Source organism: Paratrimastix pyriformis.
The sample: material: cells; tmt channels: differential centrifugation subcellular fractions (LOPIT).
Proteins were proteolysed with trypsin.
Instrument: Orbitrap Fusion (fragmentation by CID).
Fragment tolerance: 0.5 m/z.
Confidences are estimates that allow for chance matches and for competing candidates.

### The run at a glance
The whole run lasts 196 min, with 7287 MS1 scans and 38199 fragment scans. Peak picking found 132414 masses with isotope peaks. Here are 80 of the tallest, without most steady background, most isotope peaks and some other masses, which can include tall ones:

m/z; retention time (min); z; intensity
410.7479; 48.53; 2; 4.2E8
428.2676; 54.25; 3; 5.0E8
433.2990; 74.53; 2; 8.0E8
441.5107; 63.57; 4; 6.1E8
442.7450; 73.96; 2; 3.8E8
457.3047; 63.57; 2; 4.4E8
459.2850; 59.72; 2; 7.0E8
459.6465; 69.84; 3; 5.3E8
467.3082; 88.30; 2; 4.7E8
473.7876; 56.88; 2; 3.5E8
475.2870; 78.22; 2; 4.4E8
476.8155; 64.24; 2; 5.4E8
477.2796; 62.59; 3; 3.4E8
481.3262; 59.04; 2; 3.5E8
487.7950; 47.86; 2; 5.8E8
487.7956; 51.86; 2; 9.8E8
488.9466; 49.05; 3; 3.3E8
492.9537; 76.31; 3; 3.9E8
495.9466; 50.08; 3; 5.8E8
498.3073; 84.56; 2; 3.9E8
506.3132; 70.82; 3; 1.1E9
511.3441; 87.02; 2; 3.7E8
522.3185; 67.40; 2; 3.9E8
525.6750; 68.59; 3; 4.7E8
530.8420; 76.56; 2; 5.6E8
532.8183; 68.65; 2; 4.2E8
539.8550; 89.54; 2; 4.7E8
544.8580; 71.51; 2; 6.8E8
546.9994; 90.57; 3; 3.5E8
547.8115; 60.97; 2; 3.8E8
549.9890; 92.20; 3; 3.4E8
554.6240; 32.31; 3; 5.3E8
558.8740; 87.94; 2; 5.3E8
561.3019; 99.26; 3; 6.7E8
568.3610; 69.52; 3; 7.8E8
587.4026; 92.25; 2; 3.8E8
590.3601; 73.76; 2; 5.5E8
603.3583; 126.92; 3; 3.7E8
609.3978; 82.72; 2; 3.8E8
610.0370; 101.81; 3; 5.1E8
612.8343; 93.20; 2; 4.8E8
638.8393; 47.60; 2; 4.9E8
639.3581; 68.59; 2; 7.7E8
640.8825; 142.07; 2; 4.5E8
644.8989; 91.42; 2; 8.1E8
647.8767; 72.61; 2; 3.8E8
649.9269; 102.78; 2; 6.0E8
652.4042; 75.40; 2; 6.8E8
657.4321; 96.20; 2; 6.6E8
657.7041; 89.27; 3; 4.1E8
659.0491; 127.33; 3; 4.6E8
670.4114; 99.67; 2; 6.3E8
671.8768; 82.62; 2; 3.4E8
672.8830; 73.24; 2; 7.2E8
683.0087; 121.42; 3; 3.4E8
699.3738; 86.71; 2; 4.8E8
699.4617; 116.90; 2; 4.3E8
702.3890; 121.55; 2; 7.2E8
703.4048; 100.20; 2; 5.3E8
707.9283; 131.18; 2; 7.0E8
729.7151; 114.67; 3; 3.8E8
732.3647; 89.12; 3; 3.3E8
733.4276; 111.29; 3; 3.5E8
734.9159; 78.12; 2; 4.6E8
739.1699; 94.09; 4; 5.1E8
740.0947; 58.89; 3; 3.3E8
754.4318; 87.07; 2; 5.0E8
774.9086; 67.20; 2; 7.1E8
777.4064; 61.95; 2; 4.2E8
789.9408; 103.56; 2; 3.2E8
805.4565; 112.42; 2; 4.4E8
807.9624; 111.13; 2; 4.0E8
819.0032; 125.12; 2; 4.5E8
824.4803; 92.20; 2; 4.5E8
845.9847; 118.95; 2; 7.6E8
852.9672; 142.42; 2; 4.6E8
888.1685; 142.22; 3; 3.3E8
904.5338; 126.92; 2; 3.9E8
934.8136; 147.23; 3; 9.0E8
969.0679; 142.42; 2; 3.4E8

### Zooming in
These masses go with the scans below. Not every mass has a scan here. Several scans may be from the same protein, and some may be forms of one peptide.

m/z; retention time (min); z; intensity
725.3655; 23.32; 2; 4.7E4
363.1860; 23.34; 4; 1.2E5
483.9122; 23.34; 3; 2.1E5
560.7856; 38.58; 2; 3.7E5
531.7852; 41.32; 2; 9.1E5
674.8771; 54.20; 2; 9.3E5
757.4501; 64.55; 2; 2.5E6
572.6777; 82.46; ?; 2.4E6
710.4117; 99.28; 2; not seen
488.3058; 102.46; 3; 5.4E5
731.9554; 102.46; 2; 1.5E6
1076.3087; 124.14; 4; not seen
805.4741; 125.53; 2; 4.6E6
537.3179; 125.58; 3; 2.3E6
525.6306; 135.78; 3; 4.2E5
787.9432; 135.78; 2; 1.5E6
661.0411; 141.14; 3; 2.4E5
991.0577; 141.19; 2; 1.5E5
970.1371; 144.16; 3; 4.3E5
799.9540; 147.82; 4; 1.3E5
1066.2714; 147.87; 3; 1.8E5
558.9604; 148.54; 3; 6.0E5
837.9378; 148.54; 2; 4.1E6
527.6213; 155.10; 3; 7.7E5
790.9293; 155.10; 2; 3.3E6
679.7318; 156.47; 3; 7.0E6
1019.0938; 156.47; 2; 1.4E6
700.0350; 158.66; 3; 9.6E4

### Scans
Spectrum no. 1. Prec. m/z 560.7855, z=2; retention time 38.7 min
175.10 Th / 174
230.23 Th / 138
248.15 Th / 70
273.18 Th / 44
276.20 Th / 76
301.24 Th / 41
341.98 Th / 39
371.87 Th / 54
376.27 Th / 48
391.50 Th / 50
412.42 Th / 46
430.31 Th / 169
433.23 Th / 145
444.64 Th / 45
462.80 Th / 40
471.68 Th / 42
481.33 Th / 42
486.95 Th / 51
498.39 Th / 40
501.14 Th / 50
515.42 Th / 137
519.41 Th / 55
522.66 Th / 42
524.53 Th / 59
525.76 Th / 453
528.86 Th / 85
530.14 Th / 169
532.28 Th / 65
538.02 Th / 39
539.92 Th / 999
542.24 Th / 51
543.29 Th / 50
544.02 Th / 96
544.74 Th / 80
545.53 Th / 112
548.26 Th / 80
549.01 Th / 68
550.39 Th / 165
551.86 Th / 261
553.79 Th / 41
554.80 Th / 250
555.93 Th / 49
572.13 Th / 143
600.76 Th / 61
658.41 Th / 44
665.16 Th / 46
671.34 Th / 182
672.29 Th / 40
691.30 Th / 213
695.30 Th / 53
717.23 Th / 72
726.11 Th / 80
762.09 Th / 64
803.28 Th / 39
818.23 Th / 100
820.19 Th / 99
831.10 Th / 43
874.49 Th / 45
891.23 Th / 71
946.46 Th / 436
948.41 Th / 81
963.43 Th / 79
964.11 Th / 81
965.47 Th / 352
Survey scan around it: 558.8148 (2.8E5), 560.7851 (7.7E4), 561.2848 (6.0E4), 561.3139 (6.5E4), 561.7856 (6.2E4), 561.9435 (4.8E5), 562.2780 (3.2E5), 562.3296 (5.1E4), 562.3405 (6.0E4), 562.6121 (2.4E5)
Ion assignments:
175.10,y1
301.24,b1
430.31,b2
433.23,y3-NH3
532.28,y4-NH3
551.86,precursor-H2O++
671.34,b5
672.29,b5 M+1
691.30,y6
803.28,y7-NH3
946.46,b7
Best hit: (tmt)-AEAAVC(cam)DR - 95%

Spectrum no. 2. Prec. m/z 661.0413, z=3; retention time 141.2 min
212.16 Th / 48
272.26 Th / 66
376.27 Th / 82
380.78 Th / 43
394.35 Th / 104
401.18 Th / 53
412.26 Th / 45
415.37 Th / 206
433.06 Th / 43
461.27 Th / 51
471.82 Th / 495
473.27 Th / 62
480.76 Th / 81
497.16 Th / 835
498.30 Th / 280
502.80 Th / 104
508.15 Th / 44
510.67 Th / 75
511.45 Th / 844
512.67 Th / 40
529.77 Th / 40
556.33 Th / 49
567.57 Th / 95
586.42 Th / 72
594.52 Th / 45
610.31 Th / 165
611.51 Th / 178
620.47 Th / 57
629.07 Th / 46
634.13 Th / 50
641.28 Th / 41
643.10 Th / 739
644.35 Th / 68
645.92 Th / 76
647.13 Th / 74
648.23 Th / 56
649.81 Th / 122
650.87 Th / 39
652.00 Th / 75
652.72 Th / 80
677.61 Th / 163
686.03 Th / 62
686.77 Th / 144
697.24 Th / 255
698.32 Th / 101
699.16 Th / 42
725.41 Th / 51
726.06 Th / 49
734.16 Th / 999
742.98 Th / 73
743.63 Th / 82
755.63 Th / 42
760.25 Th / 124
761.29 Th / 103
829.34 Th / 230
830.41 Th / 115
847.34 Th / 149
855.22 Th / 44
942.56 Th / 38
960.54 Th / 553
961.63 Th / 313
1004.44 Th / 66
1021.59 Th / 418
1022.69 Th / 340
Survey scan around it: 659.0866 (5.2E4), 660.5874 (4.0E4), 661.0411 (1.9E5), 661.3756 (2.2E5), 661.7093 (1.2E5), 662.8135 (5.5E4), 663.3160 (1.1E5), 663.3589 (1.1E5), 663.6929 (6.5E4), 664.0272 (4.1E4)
Ion assignments:
272.26,y2
461.27,b3
480.76,b7++
497.16,y4
498.30,y4 M+1
511.45,y9++
567.57,y10++
586.42,b9++
610.31,y5
611.51,y11++
643.10,b10++
686.77,b11++
697.24,y6
698.32,y6 M+1
734.16,b12-H2O++
742.98,b12++
760.25,b5
829.34,b6-H2O
830.41,b6-H2O M+1
847.34,b6
960.54,b7
961.63,b7 M+1
1021.59,y9
1022.69,y9 M+1
Best hit: (tmt)-SGSWLSLPNLSLPQPR - 99%

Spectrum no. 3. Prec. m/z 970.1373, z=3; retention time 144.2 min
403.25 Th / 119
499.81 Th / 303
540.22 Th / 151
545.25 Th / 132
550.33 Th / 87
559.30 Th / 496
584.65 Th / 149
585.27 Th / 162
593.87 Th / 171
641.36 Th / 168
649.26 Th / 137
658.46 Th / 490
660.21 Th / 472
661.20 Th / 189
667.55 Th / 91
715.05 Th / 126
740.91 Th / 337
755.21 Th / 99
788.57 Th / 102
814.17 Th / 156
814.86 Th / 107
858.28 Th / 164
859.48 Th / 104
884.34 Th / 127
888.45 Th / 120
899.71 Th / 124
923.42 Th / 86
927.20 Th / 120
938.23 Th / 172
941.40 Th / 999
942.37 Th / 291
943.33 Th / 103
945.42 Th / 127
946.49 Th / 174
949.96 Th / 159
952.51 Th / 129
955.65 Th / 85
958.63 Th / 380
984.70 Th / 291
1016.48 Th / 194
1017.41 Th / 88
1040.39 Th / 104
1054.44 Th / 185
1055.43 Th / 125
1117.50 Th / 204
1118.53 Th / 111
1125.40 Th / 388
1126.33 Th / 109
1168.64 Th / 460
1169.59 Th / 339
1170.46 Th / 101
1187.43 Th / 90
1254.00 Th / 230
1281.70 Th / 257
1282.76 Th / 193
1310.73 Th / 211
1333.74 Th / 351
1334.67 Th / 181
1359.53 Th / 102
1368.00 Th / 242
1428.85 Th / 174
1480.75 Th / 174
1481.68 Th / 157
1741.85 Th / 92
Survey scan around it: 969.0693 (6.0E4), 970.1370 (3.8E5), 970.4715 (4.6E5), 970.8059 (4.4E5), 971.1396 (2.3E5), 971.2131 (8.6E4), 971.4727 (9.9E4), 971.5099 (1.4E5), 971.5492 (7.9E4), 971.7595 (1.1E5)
Ion assignments:
403.25,y3
540.22,y4
545.25,b2
559.30,b8++
641.36,y5 or y11++
660.21,b3
661.20,b3 M+1
715.05,y12++
740.91,b11++
755.21,y6
788.57,y13++
814.86,b12++
858.28,b5
859.48,b5 M+1
884.34,y7
923.42,y8-H2O
941.40,y8
942.37,y8 M+1
945.42,b6
984.70,b15++
1016.48,b7
1017.41,b7 M+1
1054.44,y9
1055.43,y9 M+1
1117.50,b8
1118.53,b8 M+1
1125.40,y20++
1168.64,y10
1169.59,y10 M+1
1254.00,b20++
1281.70,y11
1282.76,y11 M+1
1333.74,b10
1334.67,b10 M+1
1368.00,b22++
1428.85,y12
1480.75,b11
1481.68,b11 M+1
Best hit: (tmt)-WEDPTSATSEFFINLGENTHLDR - 99%

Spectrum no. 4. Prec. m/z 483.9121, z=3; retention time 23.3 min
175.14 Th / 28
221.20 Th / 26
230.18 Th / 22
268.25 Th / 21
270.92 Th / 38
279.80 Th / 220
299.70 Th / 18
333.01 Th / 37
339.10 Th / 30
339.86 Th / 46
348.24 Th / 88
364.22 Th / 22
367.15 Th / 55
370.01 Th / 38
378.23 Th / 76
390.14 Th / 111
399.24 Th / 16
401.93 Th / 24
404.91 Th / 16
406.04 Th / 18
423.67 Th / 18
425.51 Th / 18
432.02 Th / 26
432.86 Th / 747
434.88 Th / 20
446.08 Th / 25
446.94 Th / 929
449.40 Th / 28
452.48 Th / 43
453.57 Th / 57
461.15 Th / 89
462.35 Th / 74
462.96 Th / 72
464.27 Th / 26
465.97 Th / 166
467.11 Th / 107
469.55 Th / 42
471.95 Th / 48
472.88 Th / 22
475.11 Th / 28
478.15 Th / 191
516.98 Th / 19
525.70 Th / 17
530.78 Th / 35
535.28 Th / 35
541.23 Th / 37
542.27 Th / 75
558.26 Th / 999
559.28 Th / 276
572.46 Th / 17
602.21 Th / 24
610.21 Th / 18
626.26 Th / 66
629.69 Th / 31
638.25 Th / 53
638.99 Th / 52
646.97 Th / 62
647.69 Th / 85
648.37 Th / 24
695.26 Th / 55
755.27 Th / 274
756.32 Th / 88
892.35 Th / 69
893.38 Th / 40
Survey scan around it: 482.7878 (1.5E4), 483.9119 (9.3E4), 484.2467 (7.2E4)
Ion assignments:
175.14,y1
279.80,y5++
348.24,y6++
367.15,b1
390.14,y3
446.94,b5++
461.15,y4
478.15,precursor-H2O+++
530.78,b7++
541.23,y5-NH3
542.27,y9++
558.26,y5
559.28,y5 M+1
626.26,b3
638.25,b9++
695.26,y6
755.27,b4
756.32,b4 M+1
892.35,b5
893.38,b5 M+1
Best hit: (tmt)-HVC(cam)EHPATNR - 99%

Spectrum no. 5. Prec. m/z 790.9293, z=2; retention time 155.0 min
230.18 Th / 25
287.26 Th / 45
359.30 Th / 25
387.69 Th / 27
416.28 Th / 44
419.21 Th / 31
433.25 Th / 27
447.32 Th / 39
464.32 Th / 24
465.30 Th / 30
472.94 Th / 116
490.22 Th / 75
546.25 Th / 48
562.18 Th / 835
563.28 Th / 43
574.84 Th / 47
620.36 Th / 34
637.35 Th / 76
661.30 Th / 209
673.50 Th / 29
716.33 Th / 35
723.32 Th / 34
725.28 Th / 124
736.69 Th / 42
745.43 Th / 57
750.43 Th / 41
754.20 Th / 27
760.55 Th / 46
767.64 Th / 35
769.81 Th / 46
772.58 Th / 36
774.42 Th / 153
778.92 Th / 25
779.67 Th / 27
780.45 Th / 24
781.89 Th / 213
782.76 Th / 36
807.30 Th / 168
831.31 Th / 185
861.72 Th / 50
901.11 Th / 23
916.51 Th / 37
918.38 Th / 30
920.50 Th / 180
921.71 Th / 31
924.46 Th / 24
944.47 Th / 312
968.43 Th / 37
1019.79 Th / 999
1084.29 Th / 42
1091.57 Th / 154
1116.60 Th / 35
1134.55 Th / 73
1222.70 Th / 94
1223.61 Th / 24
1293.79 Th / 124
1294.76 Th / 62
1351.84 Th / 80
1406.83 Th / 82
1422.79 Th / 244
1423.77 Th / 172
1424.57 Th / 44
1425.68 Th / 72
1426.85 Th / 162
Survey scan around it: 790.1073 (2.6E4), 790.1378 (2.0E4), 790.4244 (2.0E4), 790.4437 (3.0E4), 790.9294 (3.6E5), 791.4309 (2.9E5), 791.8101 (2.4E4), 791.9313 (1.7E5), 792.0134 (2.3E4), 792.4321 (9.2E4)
Ion assignments:
287.26,b1
359.30,y3
419.21,a2
447.32,b2
490.22,y4
562.18,b3
563.28,b3 M+1
620.36,y5-NH3
637.35,y5
661.30,b4
750.43,y6
774.42,b5
781.89,precursor-H2O++
807.30,y7
831.31,b6
916.51,a7
920.50,y8
944.47,b7
1019.79,y9
1091.57,b8
1116.60,y10-H2O
1134.55,y10
1222.70,b9
1223.61,b9 M+1
1293.79,b10
1406.83,b11
Best hit: (tmt)-GC(cam)DVLGLFMALR - 99%

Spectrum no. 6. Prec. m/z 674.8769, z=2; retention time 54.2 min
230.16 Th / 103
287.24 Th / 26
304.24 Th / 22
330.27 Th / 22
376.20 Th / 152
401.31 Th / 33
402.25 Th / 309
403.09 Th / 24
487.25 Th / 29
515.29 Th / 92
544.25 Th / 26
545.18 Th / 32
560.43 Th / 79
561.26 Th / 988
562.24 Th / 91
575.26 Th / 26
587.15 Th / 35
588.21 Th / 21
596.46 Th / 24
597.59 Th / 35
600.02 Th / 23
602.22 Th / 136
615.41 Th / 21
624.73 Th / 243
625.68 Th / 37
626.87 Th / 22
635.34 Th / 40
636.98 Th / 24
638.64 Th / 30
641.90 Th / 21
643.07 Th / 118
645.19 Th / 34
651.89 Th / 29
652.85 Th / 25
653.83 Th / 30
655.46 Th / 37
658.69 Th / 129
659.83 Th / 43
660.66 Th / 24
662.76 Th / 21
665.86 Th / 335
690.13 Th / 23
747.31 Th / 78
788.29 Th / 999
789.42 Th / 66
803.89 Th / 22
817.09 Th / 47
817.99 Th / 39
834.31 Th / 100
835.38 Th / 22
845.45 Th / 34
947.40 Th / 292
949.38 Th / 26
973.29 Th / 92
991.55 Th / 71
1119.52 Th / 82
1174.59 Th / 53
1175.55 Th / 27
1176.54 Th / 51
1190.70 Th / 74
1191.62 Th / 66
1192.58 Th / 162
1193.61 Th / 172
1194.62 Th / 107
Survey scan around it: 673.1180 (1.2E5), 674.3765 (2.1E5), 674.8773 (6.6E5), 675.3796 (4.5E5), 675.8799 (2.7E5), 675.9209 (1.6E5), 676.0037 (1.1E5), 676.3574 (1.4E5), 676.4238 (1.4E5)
Ion assignments:
287.24,b1
376.20,y1
402.25,b2
403.09,b2 M+1
515.29,b3
544.25,y3-NH3
561.26,y3
562.24,y3 M+1
602.22,b4
665.86,precursor-H2O++
747.31,y5
788.29,b6
789.42,b6 M+1
834.31,y6
835.38,y6 M+1
845.45,b7
947.40,y7
973.29,b8
Best hit: (tmt)-GDLSADGQK(tmt) - 99%

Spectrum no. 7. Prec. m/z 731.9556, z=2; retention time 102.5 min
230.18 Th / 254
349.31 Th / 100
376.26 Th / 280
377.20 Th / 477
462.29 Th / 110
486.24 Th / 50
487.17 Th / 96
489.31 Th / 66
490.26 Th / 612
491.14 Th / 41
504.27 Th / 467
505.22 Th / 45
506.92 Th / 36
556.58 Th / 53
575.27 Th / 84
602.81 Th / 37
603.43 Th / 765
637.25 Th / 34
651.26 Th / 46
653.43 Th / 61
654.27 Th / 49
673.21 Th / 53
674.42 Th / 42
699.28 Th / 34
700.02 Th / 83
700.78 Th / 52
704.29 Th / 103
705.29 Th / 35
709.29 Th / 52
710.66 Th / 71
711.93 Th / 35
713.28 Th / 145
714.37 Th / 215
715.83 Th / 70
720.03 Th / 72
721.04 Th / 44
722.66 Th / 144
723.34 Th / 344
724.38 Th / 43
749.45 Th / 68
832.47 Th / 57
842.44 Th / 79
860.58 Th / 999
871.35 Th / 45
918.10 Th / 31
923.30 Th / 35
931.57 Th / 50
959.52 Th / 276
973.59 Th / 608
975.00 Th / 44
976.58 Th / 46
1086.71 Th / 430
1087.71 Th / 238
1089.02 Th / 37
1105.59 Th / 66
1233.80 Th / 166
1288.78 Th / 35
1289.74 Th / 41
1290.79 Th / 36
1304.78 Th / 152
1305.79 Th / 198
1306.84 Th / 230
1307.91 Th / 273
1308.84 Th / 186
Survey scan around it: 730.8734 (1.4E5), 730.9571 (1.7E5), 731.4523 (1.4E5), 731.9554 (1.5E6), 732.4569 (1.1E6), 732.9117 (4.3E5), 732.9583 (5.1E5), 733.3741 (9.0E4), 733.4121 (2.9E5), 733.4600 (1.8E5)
Ion assignments:
349.31,a1
376.26,y1
377.20,b1
462.29,a2
486.24,y2-H2O
487.17,y6++ or y2-NH3
490.26,b2
491.14,b2 M+1
504.27,y2
505.22,y2 M+1
575.27,a3
603.43,y3 or b3
714.37,b4-H2O or y4-NH3
723.34,precursor-H2O++
832.47,a5
860.58,y5
931.57,a6
959.52,b6
973.59,y6
1086.71,y7
Best hit: (tmt)-FIIEQVQK(tmt) - 99%

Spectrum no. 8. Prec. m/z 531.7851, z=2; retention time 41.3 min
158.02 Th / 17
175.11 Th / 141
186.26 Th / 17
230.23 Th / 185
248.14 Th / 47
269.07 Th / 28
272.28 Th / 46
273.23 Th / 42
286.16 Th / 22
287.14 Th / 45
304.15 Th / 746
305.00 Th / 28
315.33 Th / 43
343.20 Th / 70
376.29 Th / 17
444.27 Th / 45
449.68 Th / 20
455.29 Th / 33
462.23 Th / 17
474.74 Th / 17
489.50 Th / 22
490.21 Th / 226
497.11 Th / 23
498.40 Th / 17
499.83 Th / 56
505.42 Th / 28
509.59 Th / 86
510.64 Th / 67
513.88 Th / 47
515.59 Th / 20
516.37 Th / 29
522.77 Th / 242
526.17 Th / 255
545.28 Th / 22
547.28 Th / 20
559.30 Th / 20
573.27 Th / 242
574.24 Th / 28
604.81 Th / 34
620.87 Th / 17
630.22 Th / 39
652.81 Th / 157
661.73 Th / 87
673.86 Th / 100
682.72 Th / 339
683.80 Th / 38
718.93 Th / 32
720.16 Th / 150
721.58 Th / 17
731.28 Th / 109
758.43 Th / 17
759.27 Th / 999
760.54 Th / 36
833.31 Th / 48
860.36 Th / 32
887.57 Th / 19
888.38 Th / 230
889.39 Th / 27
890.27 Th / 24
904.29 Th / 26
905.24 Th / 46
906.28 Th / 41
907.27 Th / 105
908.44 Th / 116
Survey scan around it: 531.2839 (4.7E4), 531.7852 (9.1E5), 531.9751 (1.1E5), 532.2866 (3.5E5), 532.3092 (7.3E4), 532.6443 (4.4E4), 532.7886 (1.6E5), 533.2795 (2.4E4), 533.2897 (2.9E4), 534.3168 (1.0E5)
Ion assignments:
175.11,y1
286.16,y2-H2O
287.14,y2-NH3
304.15,y2
315.33,a1
343.20,b1
444.27,b2
490.21,y4
522.77,precursor-H2O++
545.28,a3
573.27,b3
574.24,b3 M+1
630.22,b4
720.16,y6
759.27,b5
860.36,a6
888.38,b6
889.39,b6 M+1
Best hit: (tmt)-LTEGEER - 99%

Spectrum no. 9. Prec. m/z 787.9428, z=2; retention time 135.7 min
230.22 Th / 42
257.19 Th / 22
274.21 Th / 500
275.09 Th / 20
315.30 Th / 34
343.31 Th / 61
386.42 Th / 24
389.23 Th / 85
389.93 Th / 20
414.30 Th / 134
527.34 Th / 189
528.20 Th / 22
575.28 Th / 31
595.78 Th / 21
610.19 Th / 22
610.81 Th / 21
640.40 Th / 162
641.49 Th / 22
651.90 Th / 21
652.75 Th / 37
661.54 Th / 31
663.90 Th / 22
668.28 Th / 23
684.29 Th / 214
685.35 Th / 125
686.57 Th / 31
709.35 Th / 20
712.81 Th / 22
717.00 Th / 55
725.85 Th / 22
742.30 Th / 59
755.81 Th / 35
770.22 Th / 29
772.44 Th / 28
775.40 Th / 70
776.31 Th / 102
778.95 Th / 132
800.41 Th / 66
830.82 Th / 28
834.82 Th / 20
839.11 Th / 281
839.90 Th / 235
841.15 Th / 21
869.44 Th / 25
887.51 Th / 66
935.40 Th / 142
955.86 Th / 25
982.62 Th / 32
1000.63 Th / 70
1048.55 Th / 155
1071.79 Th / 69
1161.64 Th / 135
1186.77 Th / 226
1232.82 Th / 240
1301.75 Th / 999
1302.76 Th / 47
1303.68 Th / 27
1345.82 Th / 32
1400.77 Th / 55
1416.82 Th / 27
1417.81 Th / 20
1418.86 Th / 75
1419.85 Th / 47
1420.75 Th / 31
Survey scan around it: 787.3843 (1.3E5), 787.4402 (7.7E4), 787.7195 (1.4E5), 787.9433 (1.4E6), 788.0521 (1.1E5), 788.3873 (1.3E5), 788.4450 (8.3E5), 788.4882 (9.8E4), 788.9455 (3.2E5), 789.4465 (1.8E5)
Ion assignments:
257.19,y2-NH3
274.21,y2
315.30,a1
343.31,b1
386.42,a2
389.23,y3
414.30,b2
527.34,b3
528.20,b3 M+1
575.28,y5
640.40,b4
641.49,b4 M+1
772.44,a5
775.40,y7
778.95,precursor-H2O++
800.41,b5
869.44,b6-H2O
887.51,b6
935.40,y8
982.62,b7-H2O
1000.63,b7
1048.55,y9
1071.79,b8
1161.64,y10
1186.77,b9
1232.82,y11
1301.75,b10
1302.76,b10 M+1
1400.77,b11
Best hit: (tmt)-LALIC(cam)SLADDVR - 99%

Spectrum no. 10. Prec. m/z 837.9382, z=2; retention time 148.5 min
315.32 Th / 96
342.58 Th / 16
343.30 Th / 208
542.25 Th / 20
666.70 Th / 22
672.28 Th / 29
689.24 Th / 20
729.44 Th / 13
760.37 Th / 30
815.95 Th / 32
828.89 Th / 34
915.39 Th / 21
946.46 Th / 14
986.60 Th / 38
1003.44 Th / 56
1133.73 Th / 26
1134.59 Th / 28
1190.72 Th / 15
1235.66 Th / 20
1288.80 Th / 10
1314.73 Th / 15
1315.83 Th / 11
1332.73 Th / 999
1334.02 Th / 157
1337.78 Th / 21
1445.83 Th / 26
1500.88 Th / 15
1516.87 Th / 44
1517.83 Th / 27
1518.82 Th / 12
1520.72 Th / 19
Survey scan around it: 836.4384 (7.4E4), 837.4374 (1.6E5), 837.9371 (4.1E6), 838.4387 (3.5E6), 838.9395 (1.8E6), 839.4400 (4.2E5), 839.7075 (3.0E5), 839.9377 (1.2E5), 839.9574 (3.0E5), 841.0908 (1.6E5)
Ion assignments:
315.32,a1
343.30,b1
542.25,y4
666.70,y11++
689.24,y5
729.44,b5
760.37,y6
828.89,precursor-H2O++
915.39,b6
1003.44,y8
1133.73,b8
1134.59,y9
1190.72,b9
1235.66,y10
1314.73,y11-H2O
1315.83,y11-H2O M+1
1332.73,y11
1337.78,b10
1500.88,b11
Best hit: (tmt)-IPTMGWAFGFYR - 99%

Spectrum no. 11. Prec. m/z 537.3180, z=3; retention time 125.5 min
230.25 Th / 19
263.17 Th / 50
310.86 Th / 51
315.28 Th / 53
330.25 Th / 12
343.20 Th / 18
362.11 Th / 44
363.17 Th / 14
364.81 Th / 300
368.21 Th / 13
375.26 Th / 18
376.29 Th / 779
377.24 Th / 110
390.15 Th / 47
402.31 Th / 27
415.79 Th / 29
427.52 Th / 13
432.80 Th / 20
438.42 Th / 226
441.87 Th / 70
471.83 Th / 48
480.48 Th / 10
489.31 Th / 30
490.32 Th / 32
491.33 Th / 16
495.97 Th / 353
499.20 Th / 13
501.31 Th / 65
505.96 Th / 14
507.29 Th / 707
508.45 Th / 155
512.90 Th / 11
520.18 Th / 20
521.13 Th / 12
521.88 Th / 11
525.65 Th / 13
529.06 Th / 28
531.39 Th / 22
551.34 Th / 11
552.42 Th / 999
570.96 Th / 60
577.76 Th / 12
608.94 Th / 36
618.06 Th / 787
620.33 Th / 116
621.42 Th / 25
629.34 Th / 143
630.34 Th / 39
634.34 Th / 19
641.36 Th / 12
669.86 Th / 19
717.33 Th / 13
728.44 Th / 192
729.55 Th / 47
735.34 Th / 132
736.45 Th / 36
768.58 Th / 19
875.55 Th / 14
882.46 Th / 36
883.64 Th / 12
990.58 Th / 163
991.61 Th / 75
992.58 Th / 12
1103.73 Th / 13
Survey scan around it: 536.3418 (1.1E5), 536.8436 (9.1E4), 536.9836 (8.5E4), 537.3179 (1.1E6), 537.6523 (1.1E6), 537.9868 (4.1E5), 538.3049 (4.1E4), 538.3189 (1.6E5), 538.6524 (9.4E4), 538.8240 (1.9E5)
Ion assignments:
310.86,y3++
364.81,b5++
376.29,y1
377.24,y1 M+1
402.31,b2
438.42,b6++
441.87,y5++
489.31,y2-H2O
490.32,y2-NH3
495.97,b7++
501.31,b3
507.29,y2
508.45,y2 M+1
531.39,precursor-H2O+++
552.42,b8++
608.94,b9-H2O++
618.06,b9++
620.33,y3
621.42,y3 M+1
629.34,b4
630.34,b4 M+1
728.44,b5
729.55,b5 M+1
735.34,y4
736.45,y4 M+1
875.55,b6
882.46,y5
883.64,y5 M+1
990.58,b7
991.61,b7 M+1
Best hit: (tmt)-TAVQVFDLMK(tmt) - 99%

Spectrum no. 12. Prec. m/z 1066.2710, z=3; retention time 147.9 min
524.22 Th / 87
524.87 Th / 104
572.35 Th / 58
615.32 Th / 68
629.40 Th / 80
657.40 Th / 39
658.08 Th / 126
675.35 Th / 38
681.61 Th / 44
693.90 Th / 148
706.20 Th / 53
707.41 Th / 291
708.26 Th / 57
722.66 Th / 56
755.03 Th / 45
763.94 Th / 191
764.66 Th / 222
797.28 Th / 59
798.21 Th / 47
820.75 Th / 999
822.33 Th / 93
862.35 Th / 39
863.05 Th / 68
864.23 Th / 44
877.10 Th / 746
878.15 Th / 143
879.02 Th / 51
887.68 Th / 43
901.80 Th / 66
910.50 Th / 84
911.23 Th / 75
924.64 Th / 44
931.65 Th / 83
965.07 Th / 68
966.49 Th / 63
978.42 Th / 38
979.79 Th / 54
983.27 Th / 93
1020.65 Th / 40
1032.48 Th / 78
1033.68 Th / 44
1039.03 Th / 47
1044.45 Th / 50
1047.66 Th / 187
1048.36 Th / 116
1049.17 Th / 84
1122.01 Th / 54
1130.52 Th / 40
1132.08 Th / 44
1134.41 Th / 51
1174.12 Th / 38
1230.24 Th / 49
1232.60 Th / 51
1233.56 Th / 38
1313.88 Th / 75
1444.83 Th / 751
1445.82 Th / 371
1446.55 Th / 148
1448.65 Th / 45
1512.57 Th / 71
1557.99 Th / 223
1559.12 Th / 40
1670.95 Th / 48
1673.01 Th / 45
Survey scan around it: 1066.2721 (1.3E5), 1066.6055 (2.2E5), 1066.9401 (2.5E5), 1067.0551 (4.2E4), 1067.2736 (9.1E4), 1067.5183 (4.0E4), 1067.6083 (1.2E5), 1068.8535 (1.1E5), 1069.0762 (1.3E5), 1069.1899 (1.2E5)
Ion assignments:
524.22,b8++
572.35,b4
629.40,b10++
658.08,b11++
707.41,b12++
763.94,b13++
820.75,b14++
877.10,b15++
910.50,b7
931.65,y8
983.27,b17++
1032.48,y9
1047.66,b8
1232.60,y11
1233.56,y11 M+1
1444.83,y13
1445.82,y13 M+1
1557.99,y14
1559.12,y14 M+1
1670.95,y15
Best hit: (tmt)-AGITPQLHPLGVLLLPDSITPSC(cam)LTPTR - 99%

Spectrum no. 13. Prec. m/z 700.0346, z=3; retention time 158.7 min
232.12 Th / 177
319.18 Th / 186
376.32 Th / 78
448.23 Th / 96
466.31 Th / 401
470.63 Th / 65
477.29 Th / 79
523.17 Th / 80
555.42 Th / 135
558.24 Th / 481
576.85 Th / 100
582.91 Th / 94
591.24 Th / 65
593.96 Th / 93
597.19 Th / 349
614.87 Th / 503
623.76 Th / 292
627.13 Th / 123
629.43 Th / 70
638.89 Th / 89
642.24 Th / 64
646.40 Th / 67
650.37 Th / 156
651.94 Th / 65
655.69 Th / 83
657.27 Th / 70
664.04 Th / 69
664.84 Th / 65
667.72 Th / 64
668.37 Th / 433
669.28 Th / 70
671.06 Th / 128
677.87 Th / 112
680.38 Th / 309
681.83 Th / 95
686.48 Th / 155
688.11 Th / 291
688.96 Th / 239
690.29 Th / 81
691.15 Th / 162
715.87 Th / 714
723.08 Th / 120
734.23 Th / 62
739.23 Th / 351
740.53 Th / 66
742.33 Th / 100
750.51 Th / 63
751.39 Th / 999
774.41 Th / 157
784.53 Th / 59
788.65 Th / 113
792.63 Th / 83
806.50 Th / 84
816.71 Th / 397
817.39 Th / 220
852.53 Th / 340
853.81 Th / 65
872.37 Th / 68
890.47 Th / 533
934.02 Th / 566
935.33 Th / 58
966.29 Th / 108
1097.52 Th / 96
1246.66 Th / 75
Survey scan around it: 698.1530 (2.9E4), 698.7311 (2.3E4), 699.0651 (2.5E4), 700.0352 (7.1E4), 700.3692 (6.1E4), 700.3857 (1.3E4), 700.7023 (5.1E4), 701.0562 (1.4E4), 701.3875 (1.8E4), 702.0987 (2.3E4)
Ion assignments:
232.12,y2
319.18,y3
448.23,y4-H2O
466.31,y4
555.42,b3
558.24,b8++
597.19,y5
614.87,b9-H2O++
623.76,b9++
650.37,y6-H2O
668.37,y6
669.28,y6 M+1
680.38,b10++
715.87,b11++
739.23,y7
742.33,b12-H2O++
751.39,b12++
784.53,b5
816.71,b13++
852.53,y8
890.47,b14++
934.02,b15++
1097.52,b8-H2O
1246.66,b9
Best hit: (tmt)-VLLTQEDSMLAAMFSGR - 99%

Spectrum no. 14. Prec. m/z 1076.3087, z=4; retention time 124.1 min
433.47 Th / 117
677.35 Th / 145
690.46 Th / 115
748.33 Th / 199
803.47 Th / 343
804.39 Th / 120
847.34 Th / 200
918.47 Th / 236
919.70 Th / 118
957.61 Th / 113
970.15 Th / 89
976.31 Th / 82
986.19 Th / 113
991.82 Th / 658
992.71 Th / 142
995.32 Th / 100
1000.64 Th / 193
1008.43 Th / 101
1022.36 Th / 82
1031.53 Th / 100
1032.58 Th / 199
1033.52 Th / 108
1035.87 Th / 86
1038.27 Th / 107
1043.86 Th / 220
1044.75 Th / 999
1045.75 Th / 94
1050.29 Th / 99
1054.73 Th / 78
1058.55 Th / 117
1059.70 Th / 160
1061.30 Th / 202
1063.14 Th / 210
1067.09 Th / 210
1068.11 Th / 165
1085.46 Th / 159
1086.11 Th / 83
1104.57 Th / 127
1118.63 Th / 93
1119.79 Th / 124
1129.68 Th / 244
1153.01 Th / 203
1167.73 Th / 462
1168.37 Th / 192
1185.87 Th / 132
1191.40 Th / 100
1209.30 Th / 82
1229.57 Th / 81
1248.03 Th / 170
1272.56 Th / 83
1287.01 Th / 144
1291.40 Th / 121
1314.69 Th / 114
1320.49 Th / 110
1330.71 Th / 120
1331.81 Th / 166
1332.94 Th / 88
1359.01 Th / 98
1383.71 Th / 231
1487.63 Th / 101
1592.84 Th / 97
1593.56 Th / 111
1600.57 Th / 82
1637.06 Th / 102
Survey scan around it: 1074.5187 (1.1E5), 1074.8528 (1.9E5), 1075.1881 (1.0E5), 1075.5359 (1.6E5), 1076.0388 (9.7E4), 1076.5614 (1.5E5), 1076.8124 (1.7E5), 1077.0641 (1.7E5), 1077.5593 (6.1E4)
Ion assignments: -
Best hit: unidentified

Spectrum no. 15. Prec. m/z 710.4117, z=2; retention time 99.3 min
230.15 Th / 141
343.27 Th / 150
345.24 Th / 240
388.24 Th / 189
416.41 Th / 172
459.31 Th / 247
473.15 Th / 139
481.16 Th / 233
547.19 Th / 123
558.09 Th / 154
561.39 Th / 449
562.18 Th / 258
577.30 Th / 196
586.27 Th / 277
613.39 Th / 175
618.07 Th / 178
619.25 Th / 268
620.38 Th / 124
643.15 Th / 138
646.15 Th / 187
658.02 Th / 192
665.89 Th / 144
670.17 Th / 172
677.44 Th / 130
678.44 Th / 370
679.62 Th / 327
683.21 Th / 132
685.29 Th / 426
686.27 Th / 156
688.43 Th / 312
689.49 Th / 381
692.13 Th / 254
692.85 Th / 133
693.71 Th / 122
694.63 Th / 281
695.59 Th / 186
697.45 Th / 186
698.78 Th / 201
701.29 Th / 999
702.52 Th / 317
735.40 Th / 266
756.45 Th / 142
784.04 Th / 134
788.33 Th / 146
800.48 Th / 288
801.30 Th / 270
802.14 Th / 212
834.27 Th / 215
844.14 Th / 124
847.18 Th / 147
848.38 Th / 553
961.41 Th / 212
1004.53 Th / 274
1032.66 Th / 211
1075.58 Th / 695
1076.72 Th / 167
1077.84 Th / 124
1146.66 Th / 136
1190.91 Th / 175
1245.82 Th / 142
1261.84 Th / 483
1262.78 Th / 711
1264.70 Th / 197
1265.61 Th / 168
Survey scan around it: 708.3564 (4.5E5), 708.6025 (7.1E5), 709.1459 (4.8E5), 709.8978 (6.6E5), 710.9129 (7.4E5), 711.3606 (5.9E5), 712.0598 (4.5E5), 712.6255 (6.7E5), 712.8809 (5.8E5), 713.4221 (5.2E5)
Ion assignments:
345.24,b1
388.24,y4 or a2
459.31,y5
473.15,b3
586.27,b4
685.29,b5
686.27,b5 M+1
701.29,precursor-H2O++
735.40,y7
848.38,b6
961.41,b7
1004.53,y10
1032.66,b8
1075.58,y11
1076.72,y11 M+1
1146.66,b10
Best hit: (tmt)-DAGLVYIAGGVR - 99%

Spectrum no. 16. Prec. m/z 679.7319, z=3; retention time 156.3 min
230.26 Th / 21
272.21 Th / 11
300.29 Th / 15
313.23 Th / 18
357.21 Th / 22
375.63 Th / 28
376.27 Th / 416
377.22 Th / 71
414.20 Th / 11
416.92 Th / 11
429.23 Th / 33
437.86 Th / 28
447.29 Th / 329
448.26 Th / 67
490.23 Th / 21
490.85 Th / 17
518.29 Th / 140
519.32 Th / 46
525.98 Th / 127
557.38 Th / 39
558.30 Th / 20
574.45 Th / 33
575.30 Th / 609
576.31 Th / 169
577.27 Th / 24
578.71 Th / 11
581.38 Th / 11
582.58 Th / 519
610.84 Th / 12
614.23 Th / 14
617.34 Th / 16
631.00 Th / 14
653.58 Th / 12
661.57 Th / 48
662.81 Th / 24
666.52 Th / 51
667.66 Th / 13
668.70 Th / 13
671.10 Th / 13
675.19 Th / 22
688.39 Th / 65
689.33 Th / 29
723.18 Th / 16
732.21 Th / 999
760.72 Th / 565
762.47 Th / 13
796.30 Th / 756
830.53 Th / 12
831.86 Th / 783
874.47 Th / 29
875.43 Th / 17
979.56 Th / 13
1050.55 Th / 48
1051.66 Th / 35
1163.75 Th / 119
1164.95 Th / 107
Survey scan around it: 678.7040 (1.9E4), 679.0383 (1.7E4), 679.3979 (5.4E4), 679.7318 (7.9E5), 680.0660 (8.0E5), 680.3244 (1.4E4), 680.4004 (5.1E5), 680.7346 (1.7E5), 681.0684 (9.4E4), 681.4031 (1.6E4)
Ion assignments:
376.27,y1
377.22,y1 M+1
429.23,y2-H2O
437.86,y6++
447.29,y2
448.26,y2 M+1
490.23,b7++
518.29,y3
519.32,y3 M+1
525.98,b8++
557.38,y4-H2O
575.30,y4
576.31,y4 M+1
582.58,b9++
666.52,b10-H2O++
688.39,y5
689.33,y5 M+1
732.21,b11++
760.72,b12++
796.30,b13++
831.86,b14++
874.47,y6
875.43,y6 M+1
1050.55,b8
1051.66,b8 M+1
1163.75,b9
Best hit: (tmt)-ALTSTFEAIWLGAAK(tmt) - 99%

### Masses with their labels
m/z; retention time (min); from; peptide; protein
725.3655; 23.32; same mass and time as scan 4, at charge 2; (tmt)-HVC(cam)EHPATNR; Long chain acyl-CoA synthetase 7 (A0ABQ8ULD1)
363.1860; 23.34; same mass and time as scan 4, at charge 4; (tmt)-HVC(cam)EHPATNR; Long chain acyl-CoA synthetase 7 (A0ABQ8ULD1)
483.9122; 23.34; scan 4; (tmt)-HVC(cam)EHPATNR; Long chain acyl-CoA synthetase 7 (A0ABQ8ULD1)
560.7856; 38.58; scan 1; (tmt)-AEAAVC(cam)DR; Long chain acyl-CoA synthetase 7 (A0ABQ8ULD1)
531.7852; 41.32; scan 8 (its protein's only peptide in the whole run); (tmt)-LTEGEER; Trimethylguanosine synthase (A0ABQ8UU17) (rests on one peptide)
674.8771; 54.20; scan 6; (tmt)-GDLSADGQK(tmt); Uncharacterized protein (A0ABQ8U5Q3)
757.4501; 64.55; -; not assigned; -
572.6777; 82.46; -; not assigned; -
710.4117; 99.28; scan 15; (tmt)-DAGLVYIAGGVR; Tyrosine-protein kinase ephrin type A/B receptor-like domain-containing protein (A0ABQ8U6M8)
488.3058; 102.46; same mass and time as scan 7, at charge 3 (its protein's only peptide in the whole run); (tmt)-FIIEQVQK(tmt); Nucleoside hydrolase (A0ABQ8UEM3) (rests on one peptide)
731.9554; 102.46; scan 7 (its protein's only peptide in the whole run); (tmt)-FIIEQVQK(tmt); Nucleoside hydrolase (A0ABQ8UEM3) (rests on one peptide)
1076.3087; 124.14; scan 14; not assigned; -
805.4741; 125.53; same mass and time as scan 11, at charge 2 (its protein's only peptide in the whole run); (tmt)-TAVQVFDLMK(tmt); Ribosome biogenesis protein BOP1 (A0ABQ8UIA5) (rests on one peptide)
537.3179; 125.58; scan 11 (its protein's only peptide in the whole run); (tmt)-TAVQVFDLMK(tmt); Ribosome biogenesis protein BOP1 (A0ABQ8UIA5) (rests on one peptide)
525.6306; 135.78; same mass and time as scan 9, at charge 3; (tmt)-LALIC(cam)SLADDVR; Uncharacterized protein (A0ABQ8U5Q3)
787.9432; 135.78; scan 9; (tmt)-LALIC(cam)SLADDVR; Uncharacterized protein (A0ABQ8U5Q3)
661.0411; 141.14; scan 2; (tmt)-SGSWLSLPNLSLPQPR; Tyrosine-protein kinase ephrin type A/B receptor-like domain-containing protein (A0ABQ8U6M8)
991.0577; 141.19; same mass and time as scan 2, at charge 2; (tmt)-SGSWLSLPNLSLPQPR; Tyrosine-protein kinase ephrin type A/B receptor-like domain-containing protein (A0ABQ8U6M8)
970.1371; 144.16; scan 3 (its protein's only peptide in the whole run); (tmt)-WEDPTSATSEFFINLGENTHLDR; Peptidyl-prolyl cis-trans isomerase (A0ABQ8UTS2) (rests on one peptide)
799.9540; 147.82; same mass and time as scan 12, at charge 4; (tmt)-AGITPQLHPLGVLLLPDSITPSC(cam)LTPTR; Long chain acyl-CoA synthetase 7 (A0ABQ8ULD1)
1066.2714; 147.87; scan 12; (tmt)-AGITPQLHPLGVLLLPDSITPSC(cam)LTPTR; Long chain acyl-CoA synthetase 7 (A0ABQ8ULD1)
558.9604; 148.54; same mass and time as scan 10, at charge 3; (tmt)-IPTMGWAFGFYR; BOS complex subunit TMEM147 (A0ABQ8UTJ4)
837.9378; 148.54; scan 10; (tmt)-IPTMGWAFGFYR; BOS complex subunit TMEM147 (A0ABQ8UTJ4)
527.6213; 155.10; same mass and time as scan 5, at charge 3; (tmt)-GC(cam)DVLGLFMALR; BOS complex subunit TMEM147 (A0ABQ8UTJ4)
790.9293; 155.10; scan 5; (tmt)-GC(cam)DVLGLFMALR; BOS complex subunit TMEM147 (A0ABQ8UTJ4)
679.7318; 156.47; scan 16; (tmt)-ALTSTFEAIWLGAAK(tmt); BOS complex subunit TMEM147 (A0ABQ8UTJ4)
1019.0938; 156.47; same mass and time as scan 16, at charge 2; (tmt)-ALTSTFEAIWLGAAK(tmt); BOS complex subunit TMEM147 (A0ABQ8UTJ4)
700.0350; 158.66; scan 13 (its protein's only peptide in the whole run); (tmt)-VLLTQEDSMLAAMFSGR; K+ channel tetramerization subfamily protein (A0ABQ8UL55) (rests on one peptide)

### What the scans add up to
- Scans 1, 4 and 12: 3 peptides of Long chain acyl-CoA synthetase 7 (PAPYR_3713, A0ABQ8ULD1). These scans cover residues 114-121, 634-643 and 656-683 of its 1069 residues.
- Scans 2 and 15: 2 peptides of Tyrosine-protein kinase ephrin type A/B receptor-like domain-containing protein (PAPYR_10090, A0ABQ8U6M8). These scans cover residues 412-427 and 499-510 of its 926 residues.
- Scans 5, 10 and 16: 3 peptides of BOS complex subunit TMEM147 (PAPYR_3786, A0ABQ8UTJ4). These scans cover residues 76-87 and 97-123 of its 221 residues.
- Scans 6 and 9: 2 peptides of Uncharacterized protein (PAPYR_10539, A0ABQ8U5Q3). These scans cover residues 22-30 and 224-235 of its 394 residues.